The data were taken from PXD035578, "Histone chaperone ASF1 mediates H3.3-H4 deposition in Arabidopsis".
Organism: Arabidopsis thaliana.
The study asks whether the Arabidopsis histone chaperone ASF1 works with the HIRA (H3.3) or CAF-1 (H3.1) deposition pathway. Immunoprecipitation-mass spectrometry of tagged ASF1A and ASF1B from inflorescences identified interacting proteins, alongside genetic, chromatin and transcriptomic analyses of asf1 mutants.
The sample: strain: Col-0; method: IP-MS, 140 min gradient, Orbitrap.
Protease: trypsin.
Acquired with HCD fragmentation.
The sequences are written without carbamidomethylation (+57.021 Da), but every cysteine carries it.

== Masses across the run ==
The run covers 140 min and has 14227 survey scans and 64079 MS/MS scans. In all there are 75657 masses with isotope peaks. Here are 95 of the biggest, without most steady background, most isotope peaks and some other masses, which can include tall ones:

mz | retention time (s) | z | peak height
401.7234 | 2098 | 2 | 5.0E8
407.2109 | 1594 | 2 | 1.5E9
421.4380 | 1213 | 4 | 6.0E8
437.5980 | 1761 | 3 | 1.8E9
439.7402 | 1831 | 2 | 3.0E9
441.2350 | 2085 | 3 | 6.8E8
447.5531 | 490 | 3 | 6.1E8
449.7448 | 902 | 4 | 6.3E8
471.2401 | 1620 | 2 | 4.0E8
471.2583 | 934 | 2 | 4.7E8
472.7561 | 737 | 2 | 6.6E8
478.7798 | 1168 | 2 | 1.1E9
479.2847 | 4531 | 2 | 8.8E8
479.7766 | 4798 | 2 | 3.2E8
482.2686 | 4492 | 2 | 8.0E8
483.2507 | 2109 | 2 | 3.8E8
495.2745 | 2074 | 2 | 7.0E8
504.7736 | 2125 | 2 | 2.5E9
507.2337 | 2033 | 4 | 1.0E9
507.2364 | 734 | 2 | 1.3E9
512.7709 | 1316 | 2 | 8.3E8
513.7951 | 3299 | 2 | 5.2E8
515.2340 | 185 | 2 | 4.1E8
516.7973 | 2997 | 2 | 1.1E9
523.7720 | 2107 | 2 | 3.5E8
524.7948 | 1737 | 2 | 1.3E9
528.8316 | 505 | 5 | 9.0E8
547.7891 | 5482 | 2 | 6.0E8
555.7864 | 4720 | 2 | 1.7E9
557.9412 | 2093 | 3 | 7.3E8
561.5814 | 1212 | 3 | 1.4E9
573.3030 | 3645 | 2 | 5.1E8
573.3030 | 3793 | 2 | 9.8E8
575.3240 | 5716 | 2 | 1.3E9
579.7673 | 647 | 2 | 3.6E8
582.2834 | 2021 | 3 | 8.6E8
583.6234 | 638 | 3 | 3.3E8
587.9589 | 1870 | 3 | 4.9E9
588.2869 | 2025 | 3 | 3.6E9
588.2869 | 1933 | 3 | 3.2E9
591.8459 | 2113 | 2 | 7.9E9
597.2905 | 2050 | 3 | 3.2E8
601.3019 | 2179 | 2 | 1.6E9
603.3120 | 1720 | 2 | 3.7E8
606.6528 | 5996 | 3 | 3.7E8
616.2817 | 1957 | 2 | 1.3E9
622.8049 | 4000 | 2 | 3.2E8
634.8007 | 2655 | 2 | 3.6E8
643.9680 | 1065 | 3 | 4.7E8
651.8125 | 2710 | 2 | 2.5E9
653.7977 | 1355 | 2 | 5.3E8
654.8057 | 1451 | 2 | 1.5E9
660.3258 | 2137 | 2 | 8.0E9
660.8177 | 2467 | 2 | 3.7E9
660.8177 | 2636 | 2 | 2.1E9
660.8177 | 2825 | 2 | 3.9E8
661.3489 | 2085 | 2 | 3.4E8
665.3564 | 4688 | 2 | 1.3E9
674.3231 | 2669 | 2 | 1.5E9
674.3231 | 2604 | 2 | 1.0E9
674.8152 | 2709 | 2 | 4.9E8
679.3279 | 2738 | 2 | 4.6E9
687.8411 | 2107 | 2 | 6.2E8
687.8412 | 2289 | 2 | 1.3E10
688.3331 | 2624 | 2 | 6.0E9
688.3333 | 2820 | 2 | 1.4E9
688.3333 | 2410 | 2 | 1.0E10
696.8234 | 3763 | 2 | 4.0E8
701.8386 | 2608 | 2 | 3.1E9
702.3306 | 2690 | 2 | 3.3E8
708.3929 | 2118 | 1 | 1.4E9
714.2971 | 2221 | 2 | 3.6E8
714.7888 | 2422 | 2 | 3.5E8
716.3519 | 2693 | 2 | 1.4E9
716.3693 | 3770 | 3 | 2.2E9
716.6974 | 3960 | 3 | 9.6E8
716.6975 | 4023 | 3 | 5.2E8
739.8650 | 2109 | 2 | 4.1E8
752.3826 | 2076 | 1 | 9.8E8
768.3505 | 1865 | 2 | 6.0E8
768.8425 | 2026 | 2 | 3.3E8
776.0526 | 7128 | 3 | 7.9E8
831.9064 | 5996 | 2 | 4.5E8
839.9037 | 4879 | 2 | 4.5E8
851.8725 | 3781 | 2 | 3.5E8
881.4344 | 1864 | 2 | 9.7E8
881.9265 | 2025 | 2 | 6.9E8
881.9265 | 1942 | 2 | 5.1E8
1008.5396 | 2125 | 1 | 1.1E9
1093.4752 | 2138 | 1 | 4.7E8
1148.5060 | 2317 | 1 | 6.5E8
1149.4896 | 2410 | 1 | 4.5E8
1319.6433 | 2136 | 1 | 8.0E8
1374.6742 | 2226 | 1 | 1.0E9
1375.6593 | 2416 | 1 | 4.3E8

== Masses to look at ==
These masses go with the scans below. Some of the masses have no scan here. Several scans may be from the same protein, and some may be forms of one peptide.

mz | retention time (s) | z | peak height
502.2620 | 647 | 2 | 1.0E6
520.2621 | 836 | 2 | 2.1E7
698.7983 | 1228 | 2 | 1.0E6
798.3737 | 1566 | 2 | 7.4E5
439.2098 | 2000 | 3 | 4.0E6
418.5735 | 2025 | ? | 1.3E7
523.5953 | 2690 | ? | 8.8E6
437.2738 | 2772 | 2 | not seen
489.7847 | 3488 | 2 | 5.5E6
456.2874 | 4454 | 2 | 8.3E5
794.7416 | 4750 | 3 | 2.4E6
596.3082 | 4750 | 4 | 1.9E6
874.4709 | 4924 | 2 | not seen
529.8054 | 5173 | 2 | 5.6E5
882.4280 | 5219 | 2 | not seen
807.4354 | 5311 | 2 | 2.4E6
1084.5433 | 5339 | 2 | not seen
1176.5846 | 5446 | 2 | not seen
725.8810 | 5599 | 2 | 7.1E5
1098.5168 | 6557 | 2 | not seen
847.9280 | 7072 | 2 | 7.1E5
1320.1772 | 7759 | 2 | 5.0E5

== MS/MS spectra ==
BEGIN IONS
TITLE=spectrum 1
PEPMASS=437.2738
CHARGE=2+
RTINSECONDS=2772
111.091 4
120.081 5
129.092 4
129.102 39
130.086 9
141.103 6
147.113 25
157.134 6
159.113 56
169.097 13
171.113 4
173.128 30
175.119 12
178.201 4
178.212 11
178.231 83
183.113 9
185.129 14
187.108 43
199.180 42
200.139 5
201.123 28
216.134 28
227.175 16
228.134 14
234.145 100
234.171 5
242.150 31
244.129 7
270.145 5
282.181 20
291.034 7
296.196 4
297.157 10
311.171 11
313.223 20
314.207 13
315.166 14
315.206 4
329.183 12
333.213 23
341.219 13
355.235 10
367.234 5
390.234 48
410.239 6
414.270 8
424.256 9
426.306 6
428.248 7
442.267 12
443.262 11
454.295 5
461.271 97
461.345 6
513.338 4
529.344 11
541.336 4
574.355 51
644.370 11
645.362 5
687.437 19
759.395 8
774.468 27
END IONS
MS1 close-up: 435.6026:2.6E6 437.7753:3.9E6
Potential peptides:
#1 KALIDVSK 98%
From: ADP-ribosyl cyclase/cyclic ADP-ribose hydrolase (At5g46490, Q9FHF6)
Ion assignments: 129.10 (y1-H2O) | 130.09 (y1-NH3) | 147.11 (y1) | 183.11 (b2-NH3) | 200.14 (b2) | 216.13 (y2-H2O) | 234.15 (y2) | 296.20 (b3-NH3) | 313.22 (b3) | 315.21 (y3-H2O) | 333.21 (y3) | 426.31 (b4) | 513.34 (a5) | 541.34 (b5)

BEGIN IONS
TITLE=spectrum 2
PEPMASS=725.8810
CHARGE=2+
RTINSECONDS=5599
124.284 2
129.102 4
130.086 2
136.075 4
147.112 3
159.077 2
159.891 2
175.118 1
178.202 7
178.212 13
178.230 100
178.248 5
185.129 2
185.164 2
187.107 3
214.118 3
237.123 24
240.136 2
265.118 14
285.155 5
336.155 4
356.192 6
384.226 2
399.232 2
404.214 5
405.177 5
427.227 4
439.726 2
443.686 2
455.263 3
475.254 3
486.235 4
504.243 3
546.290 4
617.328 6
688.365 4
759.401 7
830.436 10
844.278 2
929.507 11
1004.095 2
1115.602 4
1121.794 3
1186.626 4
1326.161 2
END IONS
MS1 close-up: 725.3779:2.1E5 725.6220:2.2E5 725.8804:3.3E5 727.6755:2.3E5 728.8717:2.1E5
Potential peptides:
#1 TYASVVAAAAAAAADK 99%
From: Translocase of chloroplast 159, chloroplastic (TOC159, O81283)
Ion assignments: 129.10 (y1-H2O) | 130.09 (y1-NH3) | 136.08 (Imm-Y) | 147.11 (y1) | 214.12 (internal AAA) | 237.12 (a2) | 265.12 (b2) | 285.16 (internal AAAA) | 336.16 (b3) | 404.21 (y4) | 405.18 (b4-H2O) | 475.25 (y5) | 504.24 (b5-H2O) | 546.29 (y6) | 617.33 (y7) | 688.37 (y8) | 759.40 (y9) | 830.44 (y10) | 929.51 (y11) | 1115.60 (y13) | 1186.63 (y14)

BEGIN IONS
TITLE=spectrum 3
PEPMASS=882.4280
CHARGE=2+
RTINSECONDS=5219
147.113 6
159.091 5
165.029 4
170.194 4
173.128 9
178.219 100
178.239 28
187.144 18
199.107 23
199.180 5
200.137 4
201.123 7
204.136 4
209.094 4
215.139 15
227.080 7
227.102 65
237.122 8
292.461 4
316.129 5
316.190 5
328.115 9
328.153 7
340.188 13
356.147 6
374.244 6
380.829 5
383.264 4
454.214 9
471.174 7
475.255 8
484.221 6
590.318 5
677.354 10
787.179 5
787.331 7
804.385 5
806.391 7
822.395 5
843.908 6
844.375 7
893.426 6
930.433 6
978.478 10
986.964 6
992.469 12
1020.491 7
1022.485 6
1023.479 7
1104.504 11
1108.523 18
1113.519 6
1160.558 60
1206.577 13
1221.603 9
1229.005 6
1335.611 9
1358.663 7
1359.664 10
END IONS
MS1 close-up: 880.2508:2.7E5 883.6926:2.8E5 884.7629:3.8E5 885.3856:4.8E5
Potential peptides:
#1 YTPEIPAWESSEGLGK 99%
From: Cyclase-like protein 1 (CYCLASE1, Q93V74)
Ion assignments: 147.11 (y1) | 159.09 (Imm-W) | 204.14 (y2) | 237.12 (a2) | 374.24 (y4) | 590.32 (y6) | 677.35 (y7) | 806.39 (y8) | 992.47 (y9) | 1160.56 (y11)

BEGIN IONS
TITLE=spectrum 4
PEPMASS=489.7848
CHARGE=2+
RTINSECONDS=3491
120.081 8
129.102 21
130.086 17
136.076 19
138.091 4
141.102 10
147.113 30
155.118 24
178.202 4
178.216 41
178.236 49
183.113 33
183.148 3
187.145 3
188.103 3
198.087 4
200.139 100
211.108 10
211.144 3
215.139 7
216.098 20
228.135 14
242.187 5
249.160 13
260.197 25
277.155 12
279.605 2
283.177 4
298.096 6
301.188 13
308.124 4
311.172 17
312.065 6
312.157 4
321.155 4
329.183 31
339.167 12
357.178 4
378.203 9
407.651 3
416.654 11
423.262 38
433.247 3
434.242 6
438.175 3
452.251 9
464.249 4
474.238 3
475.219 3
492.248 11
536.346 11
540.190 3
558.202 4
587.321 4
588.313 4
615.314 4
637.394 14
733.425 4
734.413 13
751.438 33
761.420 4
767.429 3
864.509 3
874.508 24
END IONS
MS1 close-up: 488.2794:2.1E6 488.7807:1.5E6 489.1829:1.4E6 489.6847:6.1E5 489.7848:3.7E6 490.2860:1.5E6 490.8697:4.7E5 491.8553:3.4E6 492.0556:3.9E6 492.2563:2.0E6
Potential peptides:
#1 NLNTLYLK 99%
From: Leucine-rich repeat protein FLOR 1 (FLR1, Q9LH52)
Ion assignments: 129.10 (y1-H2O) | 130.09 (y1-NH3) | 136.08 (Imm-Y) | 147.11 (y1) | 187.15 (internal TL-CO) | 188.10 (internal NT-CO) | 198.09 (internal NT-H2O) | 200.14 (a2) | 211.11 (b2-NH3) | 215.14 (internal TL) | 216.10 (internal NT) | 228.14 (b2) | 242.19 (y2-H2O) | 249.16 (internal LY-CO) | 260.20 (y2) | 277.16 (internal LY) | 311.17 (internal LNT-H2O) | 329.18 (internal LNT) | 378.20 (internal TLY) | 423.26 (y3) | 492.25 (internal NTLY) | 536.35 (y4) | 637.39 (y5) | 733.43 (y6-H2O) | 734.41 (y6-NH3) | 751.44 (y6)

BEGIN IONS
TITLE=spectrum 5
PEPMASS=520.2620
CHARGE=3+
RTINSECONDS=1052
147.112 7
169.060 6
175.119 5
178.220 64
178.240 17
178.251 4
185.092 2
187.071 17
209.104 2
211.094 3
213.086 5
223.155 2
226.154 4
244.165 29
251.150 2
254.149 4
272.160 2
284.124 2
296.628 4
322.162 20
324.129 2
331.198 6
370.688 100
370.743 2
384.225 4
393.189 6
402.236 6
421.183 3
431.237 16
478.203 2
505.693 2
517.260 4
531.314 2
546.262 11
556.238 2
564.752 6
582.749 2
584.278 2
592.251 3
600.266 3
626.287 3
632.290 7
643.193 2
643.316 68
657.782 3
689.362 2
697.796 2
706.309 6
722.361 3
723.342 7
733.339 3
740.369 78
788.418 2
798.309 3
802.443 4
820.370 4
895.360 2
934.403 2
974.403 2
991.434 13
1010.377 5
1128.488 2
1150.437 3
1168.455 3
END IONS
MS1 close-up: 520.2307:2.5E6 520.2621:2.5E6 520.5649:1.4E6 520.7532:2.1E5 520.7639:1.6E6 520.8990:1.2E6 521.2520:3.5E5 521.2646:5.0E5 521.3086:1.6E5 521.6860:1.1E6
Potential peptides: unidentified
Several fragments fit a peptide of similar m/z: FPDAHGNSTDDASPK/3 at m/z 520.23, with 147.11 (y1) | 244.17 (y2) | 331.20 (y3) | 402.24 (y4) | 517.26 (y5) | 632.29 (y6) | 733.34 (y7) | 820.37 (y8) | 991.43 (y10) | 1128.49 (y11)

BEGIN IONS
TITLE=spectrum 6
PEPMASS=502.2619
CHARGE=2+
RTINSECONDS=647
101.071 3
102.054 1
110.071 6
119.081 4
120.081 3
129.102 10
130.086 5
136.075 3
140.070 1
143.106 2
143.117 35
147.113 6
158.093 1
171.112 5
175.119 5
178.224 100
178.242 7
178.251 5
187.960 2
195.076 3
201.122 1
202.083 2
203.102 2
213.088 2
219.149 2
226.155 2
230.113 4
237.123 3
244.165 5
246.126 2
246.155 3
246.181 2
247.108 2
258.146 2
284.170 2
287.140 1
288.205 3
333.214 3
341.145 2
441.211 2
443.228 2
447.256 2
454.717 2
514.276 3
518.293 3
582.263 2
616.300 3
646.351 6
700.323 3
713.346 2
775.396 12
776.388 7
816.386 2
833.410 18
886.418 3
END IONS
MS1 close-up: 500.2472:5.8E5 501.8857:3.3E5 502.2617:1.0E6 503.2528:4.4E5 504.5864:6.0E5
Potential peptides:
#1 GIGGSNANSVK 99%
From: Replication factor C subunit 1 (RFC1, Q9C587)
Ion assignments: 129.10 (y1-H2O) | 130.09 (y1-NH3) | 143.12 (a2) | 147.11 (y1) | 171.11 (b2) | 202.08 (internal GGS) | 246.18 (y2) | 333.21 (y3) | 447.26 (y4) | 518.29 (y5) | 776.39 (y8) | 816.39 (y9-NH3) | 833.41 (y9)

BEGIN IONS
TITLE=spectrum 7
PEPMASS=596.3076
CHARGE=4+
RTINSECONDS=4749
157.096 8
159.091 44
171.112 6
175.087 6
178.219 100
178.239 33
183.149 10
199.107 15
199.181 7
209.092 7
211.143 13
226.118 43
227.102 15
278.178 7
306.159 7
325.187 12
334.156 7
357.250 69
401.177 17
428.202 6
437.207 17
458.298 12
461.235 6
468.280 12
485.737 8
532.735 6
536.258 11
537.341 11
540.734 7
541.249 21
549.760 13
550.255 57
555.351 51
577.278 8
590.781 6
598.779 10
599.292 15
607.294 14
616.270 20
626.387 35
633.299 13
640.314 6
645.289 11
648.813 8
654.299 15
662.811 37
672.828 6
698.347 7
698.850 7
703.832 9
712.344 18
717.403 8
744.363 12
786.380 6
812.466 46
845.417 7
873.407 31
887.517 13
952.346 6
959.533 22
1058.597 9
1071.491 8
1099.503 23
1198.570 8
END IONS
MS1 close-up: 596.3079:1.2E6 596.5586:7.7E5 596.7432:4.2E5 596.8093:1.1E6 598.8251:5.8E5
Potential peptides:
#1 REDSQKEPEPQVFWAPTPLK 99%
From: Uncharacterized protein AT4g32610 (F4D11.190, O65538)
Ion assignments: 159.09 (Imm-W) | 171.11 (internal PT-CO) | 183.15 (internal PL-CO) | 199.11 (internal PT) | 209.09 (internal EP-H2O) | 211.14 (internal PL) | 226.12 (internal PQ) | 227.10 (internal EP) | 278.18 (y5 2+) | 306.16 (internal FW-CO) | 325.19 (internal PQV) | 334.16 (internal FW) | 357.25 (y3) | 401.18 (b3) | 428.20 (b7-H2O 2+) | 437.21 (b7 2+) | 458.30 (y4) | 485.74 (b8 2+) | 537.34 (y5-H2O) | 541.25 (b9-H2O 2+) | 550.26 (b9 2+) | 555.35 (y5) | 598.78 (b10 2+) | 616.27 (b5) | 626.39 (y6) | 654.30 (b11-NH3 2+) | 662.81 (b11 2+) | 698.35 (internal PEPQVF) | 703.83 (b12-NH3 2+) | 712.34 (b12 2+) | 744.36 (b6) | 812.47 (y7) | 845.42 (a7) | 873.41 (b7) | 959.53 (y8) | 1058.60 (y9) | 1099.50 (b9)

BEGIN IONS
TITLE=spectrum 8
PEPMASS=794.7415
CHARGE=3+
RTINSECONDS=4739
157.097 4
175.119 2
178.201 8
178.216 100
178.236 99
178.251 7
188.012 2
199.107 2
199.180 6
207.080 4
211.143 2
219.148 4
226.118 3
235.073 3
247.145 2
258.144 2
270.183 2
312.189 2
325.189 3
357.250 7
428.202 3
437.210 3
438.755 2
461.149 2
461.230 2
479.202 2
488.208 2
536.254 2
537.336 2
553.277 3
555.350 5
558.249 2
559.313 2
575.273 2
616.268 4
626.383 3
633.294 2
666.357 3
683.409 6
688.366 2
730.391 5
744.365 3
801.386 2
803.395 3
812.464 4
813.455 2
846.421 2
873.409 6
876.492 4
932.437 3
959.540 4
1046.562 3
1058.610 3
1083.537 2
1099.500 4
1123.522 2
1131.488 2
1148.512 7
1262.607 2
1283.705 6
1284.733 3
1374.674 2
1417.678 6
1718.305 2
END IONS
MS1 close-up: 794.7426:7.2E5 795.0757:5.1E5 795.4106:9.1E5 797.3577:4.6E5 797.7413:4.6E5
Same neutral mass as scan 7, at another charge and at about the same time. The peaks in common include scan 7's b7 2+, b9, y3, y5, y6, y7, y8 and y9.
Potential peptides:
#1 REDSQKEPEPQVFWAPTPLK 90%
From: Uncharacterized protein AT4g32610 (F4D11.190, O65538)
Ion assignments: 357.25 (y3) | 428.20 (b7-H2O 2+) | 437.21 (b7 2+) | 488.21 (b4) | 537.34 (y5-H2O) | 555.35 (y5) | 616.27 (b5) | 626.38 (y6) | 744.37 (b6) | 812.46 (y7) | 873.41 (b7) | 959.54 (y8) | 1058.61 (y9) | 1099.50 (b9) | 1283.71 (y11)

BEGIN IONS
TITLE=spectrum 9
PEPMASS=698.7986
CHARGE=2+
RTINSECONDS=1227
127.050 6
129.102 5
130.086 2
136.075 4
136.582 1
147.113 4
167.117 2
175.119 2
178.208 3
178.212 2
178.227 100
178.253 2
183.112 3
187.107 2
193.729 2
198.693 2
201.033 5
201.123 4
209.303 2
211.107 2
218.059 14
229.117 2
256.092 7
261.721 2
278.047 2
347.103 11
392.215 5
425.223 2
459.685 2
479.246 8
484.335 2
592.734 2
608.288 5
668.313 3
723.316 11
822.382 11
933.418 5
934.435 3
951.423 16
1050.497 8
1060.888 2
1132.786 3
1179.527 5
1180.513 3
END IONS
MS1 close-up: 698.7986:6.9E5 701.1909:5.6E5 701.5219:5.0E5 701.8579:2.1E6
Potential peptides:
#1 GCEVEVDESGSTK 99%
From: Histone deacetylase 19 (HDA19, O22446)
Ion assignments: 129.10 (y1-H2O) | 130.09 (y1-NH3) | 147.11 (y1) | 218.06 (b2) | 347.10 (b3) | 392.22 (y4) | 479.25 (y5) | 608.29 (y6) | 723.32 (y7) | 822.38 (y8) | 933.42 (y9-H2O) | 951.42 (y9) | 1050.50 (y10) | 1179.53 (y11)

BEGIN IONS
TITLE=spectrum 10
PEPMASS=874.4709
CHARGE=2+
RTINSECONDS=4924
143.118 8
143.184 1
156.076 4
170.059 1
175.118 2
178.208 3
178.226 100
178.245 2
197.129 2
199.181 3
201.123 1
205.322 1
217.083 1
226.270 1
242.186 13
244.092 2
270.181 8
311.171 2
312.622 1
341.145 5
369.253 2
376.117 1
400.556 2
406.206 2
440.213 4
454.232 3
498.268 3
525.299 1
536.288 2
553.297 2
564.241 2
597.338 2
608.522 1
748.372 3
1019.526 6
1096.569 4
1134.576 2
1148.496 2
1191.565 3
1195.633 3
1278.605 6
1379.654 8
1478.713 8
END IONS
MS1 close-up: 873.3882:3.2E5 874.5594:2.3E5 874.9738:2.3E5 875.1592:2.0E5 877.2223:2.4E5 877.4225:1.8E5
Potential peptides:
#1 VPNEIVGNQSLVTQLH 90%
From: Replication factor C subunit 1 (RFC1, Q9C587)
Ion assignments: 156.08 (y1) | 197.13 (b2) | 311.17 (b3) | 440.21 (b4) | 498.27 (y4) | 525.30 (a5) | 553.30 (b5) | 597.34 (y5) | 1096.57 (y10) | 1134.58 (b11-NH3) | 1195.63 (y11)

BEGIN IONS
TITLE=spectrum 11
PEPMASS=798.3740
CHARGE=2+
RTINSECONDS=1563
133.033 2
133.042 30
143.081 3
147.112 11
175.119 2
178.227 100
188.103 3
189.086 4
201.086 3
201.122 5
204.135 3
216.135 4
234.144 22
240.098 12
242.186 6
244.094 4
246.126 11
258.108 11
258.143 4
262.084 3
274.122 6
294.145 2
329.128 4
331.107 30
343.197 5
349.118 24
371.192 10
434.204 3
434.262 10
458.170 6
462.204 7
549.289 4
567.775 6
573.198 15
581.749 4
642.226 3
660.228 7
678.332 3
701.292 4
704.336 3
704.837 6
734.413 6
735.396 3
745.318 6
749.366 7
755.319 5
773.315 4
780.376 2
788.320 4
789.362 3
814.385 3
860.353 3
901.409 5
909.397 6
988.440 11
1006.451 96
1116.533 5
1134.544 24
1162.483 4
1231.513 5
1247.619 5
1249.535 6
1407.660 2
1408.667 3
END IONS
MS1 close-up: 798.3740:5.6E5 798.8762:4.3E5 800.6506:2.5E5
Potential peptides:
#1 STCIKPCAEDSLSK 99%
From: Fructokinase-like 2, chloroplastic (FLN2, F4I0K2)
Ion assignments: 133.04 (Imm-C(cam)) | 147.11 (y1) | 189.09 (b2) | 201.09 (internal AE) | 201.12 (internal SL) | 216.14 (y2-H2O) | 234.14 (y2) | 242.19 (internal IK) | 246.13 (internal CI-CO) | 262.08 (internal TC) | 274.12 (internal CI) | 329.13 (internal PCA) | 331.11 (b3-H2O) | 349.12 (b3) | 434.20 (a4) | 434.26 (y4) | 458.17 (internal PCAE) | 462.20 (b4) | 549.29 (y5) | 567.78 (y10 2+) | 573.20 (internal PCAED) | 581.75 (b10 2+) | 660.23 (internal PCAEDS) | 678.33 (y6) | 704.34 (y12 2+) | 749.37 (y7) | 789.36 (parent-H2O 2+) | 909.40 (y8) | 988.44 (y9-H2O) | 1006.45 (y9) | 1116.53 (y10-H2O) | 1134.54 (y10) | 1162.48 (b10) | 1231.51 (b11-H2O) | 1247.62 (y11) | 1249.54 (b11) | 1407.66 (y12) | 1408.67 (y12 isotope)

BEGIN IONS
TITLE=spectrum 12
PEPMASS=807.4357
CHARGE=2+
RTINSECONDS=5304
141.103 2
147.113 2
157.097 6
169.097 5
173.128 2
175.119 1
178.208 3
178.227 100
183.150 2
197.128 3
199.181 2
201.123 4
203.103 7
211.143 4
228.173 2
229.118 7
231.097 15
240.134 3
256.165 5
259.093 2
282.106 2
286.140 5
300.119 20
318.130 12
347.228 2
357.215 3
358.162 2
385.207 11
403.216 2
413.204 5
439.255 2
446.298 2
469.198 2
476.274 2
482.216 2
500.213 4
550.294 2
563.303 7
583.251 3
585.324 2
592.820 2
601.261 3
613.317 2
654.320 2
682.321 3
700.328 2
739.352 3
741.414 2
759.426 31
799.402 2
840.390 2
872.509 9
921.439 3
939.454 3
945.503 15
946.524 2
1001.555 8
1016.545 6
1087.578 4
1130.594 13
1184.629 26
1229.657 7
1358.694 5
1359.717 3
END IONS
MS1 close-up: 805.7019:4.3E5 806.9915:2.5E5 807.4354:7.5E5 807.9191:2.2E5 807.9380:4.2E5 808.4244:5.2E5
Potential peptides:
#1 VGVEVEELPVSESLK 99%
From: Translocase of chloroplast 159, chloroplastic (TOC159, O81283)
Ion assignments: 147.11 (y1) | 157.10 (b2) | 228.17 (a3) | 256.17 (b3) | 286.14 (internal GVE) | 347.23 (y3) | 357.22 (a4) | 358.16 (internal EVE) | 385.21 (b4) | 413.20 (internal PVSE) | 439.26 (internal ELPV) | 476.27 (y4) | 563.30 (y5) | 585.32 (a6) | 613.32 (b6) | 741.41 (y7-H2O) | 759.43 (y7) | 872.51 (y8) | 1001.56 (y9) | 1130.59 (y10) | 1229.66 (y11) | 1358.69 (y12)

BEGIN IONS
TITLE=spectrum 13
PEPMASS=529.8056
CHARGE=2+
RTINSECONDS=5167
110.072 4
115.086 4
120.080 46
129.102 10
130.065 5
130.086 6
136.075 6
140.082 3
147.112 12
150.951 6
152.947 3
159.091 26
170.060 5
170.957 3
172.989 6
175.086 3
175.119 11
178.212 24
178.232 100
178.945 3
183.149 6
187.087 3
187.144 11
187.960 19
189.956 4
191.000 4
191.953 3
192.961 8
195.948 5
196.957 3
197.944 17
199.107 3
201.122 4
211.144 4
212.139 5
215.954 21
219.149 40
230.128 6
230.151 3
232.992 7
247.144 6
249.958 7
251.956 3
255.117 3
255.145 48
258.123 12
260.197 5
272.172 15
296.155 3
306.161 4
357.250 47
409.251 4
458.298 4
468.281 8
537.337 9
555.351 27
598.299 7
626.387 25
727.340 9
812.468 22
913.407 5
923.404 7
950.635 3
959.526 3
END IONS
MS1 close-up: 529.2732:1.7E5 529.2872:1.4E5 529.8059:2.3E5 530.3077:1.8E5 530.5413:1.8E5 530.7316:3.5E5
Against scan 7, the neutral mass is about 1323.60 Da lighter. The peaks in common include that scan's y3, y4, y5, y6, y7 and y8.
Potential peptides:
#1 VFWAPTPLK 99%
From: Uncharacterized protein AT4g32610 (F4D11.190, O65538)
Ion assignments: 120.08 (Imm-F) | 129.10 (y1-H2O) | 130.09 (y1-NH3) | 147.11 (y1) | 159.09 (Imm-W) | 219.15 (a2) | 247.14 (b2) | 260.20 (y2) | 357.25 (y3) | 458.30 (y4) | 537.34 (y5-H2O) | 555.35 (y5) | 626.39 (y6) | 812.47 (y7) | 959.53 (y8)

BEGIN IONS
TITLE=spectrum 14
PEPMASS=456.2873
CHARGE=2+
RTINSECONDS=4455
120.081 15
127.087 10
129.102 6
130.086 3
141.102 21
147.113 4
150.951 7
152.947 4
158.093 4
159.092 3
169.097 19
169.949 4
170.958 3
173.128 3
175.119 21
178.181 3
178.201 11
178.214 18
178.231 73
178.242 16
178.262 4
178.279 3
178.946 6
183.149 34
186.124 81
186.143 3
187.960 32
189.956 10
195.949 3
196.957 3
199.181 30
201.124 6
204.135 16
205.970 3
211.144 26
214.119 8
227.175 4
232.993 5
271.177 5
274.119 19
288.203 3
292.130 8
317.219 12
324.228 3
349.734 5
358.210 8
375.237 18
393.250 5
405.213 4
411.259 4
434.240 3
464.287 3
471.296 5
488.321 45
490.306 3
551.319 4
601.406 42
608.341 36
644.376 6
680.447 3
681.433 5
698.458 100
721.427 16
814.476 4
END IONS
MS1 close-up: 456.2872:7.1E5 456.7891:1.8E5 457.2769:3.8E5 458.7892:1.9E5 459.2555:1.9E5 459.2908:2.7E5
Potential peptides:
#1 NVPLISLR 99%
From: PWWP domain-containing protein (Q9LU29)
Ion assignments: 158.09 (y1-NH3) | 175.12 (y1) | 186.12 (a2) | 214.12 (b2) | 271.18 (y2-NH3) | 288.20 (y2) | 324.23 (internal PLI) | 349.73 (y6 2+) | 358.21 (y3-NH3) | 375.24 (y3) | 411.26 (internal PLIS) | 471.30 (y4-NH3) | 488.32 (y4) | 601.41 (y5) | 680.45 (y6-H2O) | 681.43 (y6-NH3) | 698.46 (y6)

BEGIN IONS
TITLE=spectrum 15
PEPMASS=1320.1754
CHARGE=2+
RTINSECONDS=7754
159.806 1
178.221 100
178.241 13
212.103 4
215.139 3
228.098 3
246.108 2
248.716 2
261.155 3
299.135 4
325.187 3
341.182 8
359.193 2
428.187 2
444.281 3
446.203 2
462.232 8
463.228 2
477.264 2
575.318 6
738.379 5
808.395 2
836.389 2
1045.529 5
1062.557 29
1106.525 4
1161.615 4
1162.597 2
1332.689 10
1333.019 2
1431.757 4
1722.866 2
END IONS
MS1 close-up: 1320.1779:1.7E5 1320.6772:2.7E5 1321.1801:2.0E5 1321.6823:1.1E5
Potential peptides:
#1 LTGSIPNSFGSFVGNVPNLYLSNNK 90%
From: Leucine-rich repeat protein FLOR 1 (FLR1, Q9LH52)
Ion assignments: 215.14 (b2) | 228.10 (internal TGS-H2O) | 246.11 (internal TGS) | 261.16 (y2) | 299.14 (internal PNS) | 325.19 (internal IPN) | 341.18 (b4-H2O) | 359.19 (b4) | 446.20 (internal PNSF) | 462.23 (y4) | 575.32 (y5) | 738.38 (y6) | 1045.53 (y9-NH3) | 1062.56 (y9) | 1161.62 (y10) | 1332.69 (y12) | 1431.76 (y13) | 1722.87 (y16)

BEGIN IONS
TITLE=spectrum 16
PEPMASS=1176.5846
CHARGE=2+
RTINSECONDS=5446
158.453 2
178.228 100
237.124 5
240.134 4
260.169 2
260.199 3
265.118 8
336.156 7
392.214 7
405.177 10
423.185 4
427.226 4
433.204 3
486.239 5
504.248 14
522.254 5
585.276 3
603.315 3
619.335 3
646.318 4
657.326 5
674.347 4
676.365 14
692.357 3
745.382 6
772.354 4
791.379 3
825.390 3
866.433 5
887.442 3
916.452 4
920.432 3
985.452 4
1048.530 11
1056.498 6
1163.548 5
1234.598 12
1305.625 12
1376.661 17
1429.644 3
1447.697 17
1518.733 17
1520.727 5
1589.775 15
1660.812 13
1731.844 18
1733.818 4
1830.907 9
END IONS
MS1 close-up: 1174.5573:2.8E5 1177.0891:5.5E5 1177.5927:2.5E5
Relative to scan 2, the neutral mass is about 901.41 Da heavier. Recurring here: that scan's b2 and b3. Shifted by that mass: scan 2's y1 to 1048.53 (y11 here), y4 to 1305.63 (y14 here), y5 to 1376.66 (y15 here), y6 to 1447.70 (y16 here), y7 to 1518.73 (y17 here).
Potential peptides:
#1 TYASVVAAAAAAAADKEDGGAVSSAK 99%
From: Translocase of chloroplast 159, chloroplastic (TOC159, O81283)
Ion assignments: 237.12 (a2) | 265.12 (b2) | 336.16 (b3) | 392.21 (y4) | 405.18 (b4-H2O) | 423.19 (b4) | 504.25 (b5-H2O) | 522.25 (b5) | 603.32 (b6-H2O) | 619.34 (y7) | 674.35 (b7-H2O) | 676.37 (y8) | 692.36 (b7) | 745.38 (b8-H2O) | 791.38 (y9) | 866.43 (y20 2+) | 920.43 (y10) | 1048.53 (y11) | 1163.55 (y12) | 1234.60 (y13) | 1305.63 (y14) | 1376.66 (y15) | 1447.70 (y16) | 1518.73 (y17) | 1589.78 (y18) | 1660.81 (y19) | 1731.84 (y20) | 1733.82 (b19) | 1830.91 (y21)

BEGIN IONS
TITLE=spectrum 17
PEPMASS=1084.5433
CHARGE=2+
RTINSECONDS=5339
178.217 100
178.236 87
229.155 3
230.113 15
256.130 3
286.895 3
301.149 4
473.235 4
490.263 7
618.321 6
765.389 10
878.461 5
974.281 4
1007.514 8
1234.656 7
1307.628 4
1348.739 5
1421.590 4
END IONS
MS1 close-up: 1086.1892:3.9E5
Potential peptides:
#1 TQATGSSSTLNLELFQNQTK 90%
From: AT hook motif-containing protein (At5g52890, A0A654GAC5)
Ion assignments: 230.11 (b2) | 301.15 (b3) | 473.24 (y4-NH3) | 490.26 (y4) | 618.32 (y5) | 765.39 (y6) | 878.46 (y7) | 1007.51 (y8) | 1234.66 (y10)

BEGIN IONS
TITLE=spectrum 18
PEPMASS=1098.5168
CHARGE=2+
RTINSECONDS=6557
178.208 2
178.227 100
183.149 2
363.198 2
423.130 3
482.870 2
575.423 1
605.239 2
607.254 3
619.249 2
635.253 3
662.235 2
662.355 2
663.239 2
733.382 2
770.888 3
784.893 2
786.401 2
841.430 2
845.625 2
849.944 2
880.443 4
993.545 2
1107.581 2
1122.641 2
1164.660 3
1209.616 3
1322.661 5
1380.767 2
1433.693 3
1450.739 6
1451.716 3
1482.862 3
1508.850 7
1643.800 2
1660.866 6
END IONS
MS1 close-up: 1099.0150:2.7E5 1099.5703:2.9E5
Potential peptides:
#1 DEGSM[Oxidation]PIQNTNLFAALDTSR 90%
From: Uncharacterized protein AT4g32610 (F4D11.190, O65538)
Ion assignments: 363.20 (y3) | 662.36 (y6) | 733.38 (y7) | 880.44 (y8) | 993.55 (y9) | 1107.58 (y10) | 1322.66 (y12) | 1433.69 (y13-NH3) | 1450.74 (y13) | 1660.87 (y15)

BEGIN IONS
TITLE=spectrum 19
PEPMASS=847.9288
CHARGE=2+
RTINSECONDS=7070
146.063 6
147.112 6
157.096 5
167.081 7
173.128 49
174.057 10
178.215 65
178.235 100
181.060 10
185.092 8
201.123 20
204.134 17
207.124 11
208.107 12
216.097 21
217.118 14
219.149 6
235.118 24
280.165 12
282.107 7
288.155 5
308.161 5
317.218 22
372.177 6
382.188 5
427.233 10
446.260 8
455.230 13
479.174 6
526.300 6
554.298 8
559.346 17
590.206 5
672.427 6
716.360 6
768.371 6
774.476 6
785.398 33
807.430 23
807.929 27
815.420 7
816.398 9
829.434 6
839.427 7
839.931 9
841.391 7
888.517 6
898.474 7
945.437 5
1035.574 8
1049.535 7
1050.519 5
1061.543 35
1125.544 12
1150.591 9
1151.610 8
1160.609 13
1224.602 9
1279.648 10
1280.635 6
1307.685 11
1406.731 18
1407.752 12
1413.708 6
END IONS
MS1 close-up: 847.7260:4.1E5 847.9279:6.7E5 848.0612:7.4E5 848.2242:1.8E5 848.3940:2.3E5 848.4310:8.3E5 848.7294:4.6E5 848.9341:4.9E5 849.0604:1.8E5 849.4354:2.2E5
Potential peptides:
#1 SISQEDFDTILELGK 99%
From: Replication factor C subunit 1 (RFC1, Q9C587)
Ion assignments: 147.11 (y1) | 173.13 (a2) | 201.12 (b2) | 204.13 (y2) | 288.16 (b3) | 317.22 (y3) | 446.26 (y4) | 479.17 (internal DFDT) | 559.35 (y5) | 672.43 (y6) | 839.43 (parent-NH3 2+) | 839.93 (parent-NH3 2+ isotope) | 888.52 (y8) | 1035.57 (y9) | 1150.59 (y10) | 1279.65 (y11)

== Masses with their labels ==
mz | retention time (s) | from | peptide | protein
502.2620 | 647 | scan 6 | GIGGSNANSVK | RFC1
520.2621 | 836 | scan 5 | not assigned | -
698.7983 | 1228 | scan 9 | GCEVEVDESGSTK | HDA19
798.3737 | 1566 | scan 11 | STCIKPCAEDSLSK | FLN2
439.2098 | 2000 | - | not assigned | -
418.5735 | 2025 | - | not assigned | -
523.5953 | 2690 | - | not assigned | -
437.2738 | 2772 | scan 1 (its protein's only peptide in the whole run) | KALIDVSK | ADP-ribosyl cyclase/cyclic ADP-ribose hydrolase (Q9FHF6) (rests on one peptide)
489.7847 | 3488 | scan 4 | NLNTLYLK | FLR1
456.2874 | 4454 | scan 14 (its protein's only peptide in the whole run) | NVPLISLR | PWWP domain-containing protein (Q9LU29) (rests on one peptide)
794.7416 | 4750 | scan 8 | REDSQKEPEPQVFWAPTPLK | F4D11.190
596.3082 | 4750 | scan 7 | REDSQKEPEPQVFWAPTPLK | F4D11.190
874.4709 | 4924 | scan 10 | VPNEIVGNQSLVTQLH | RFC1
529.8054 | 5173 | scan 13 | VFWAPTPLK | F4D11.190
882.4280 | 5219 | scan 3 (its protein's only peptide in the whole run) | YTPEIPAWESSEGLGK | CYCLASE1 (rests on one peptide)
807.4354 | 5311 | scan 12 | VGVEVEELPVSESLK | TOC159
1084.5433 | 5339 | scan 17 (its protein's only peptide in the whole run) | TQATGSSSTLNLELFQNQTK | AT hook motif-containing protein (A0A654GAC5) (rests on one peptide)
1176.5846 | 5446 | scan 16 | TYASVVAAAAAAAADKEDGGAVSSAK | TOC159
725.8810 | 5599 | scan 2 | TYASVVAAAAAAAADK | TOC159
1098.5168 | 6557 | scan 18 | DEGSM[Oxidation]PIQNTNLFAALDTSR | F4D11.190
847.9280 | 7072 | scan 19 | SISQEDFDTILELGK | RFC1
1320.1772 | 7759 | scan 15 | LTGSIPNSFGSFVGNVPNLYLSNNK | FLR1

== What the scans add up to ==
- Scans 2, 12 and 16: 3 peptides of Translocase of chloroplast 159, chloroplastic (TOC159, O81283). These scans cover residues 24-49 and 547-561 of its 1503 residues.
- Scans 4 and 15: 2 peptides of Leucine-rich repeat protein FLOR 1 (FLR1, Q9LH52). These scans cover residues 116-123 and 175-199 of its 325 residues.
- Scans 6, 10 and 19: 3 peptides of Replication factor C subunit 1 (RFC1, Q9C587). These scans cover residues 350-365, 440-450 and 789-803 of its 956 residues.
- Scans 7, 8, 13 and 18: 3 peptides of Uncharacterized protein AT4g32610 (F4D11.190, O65538). These scans cover residues 9-28 and 45-64 of its 557 residues.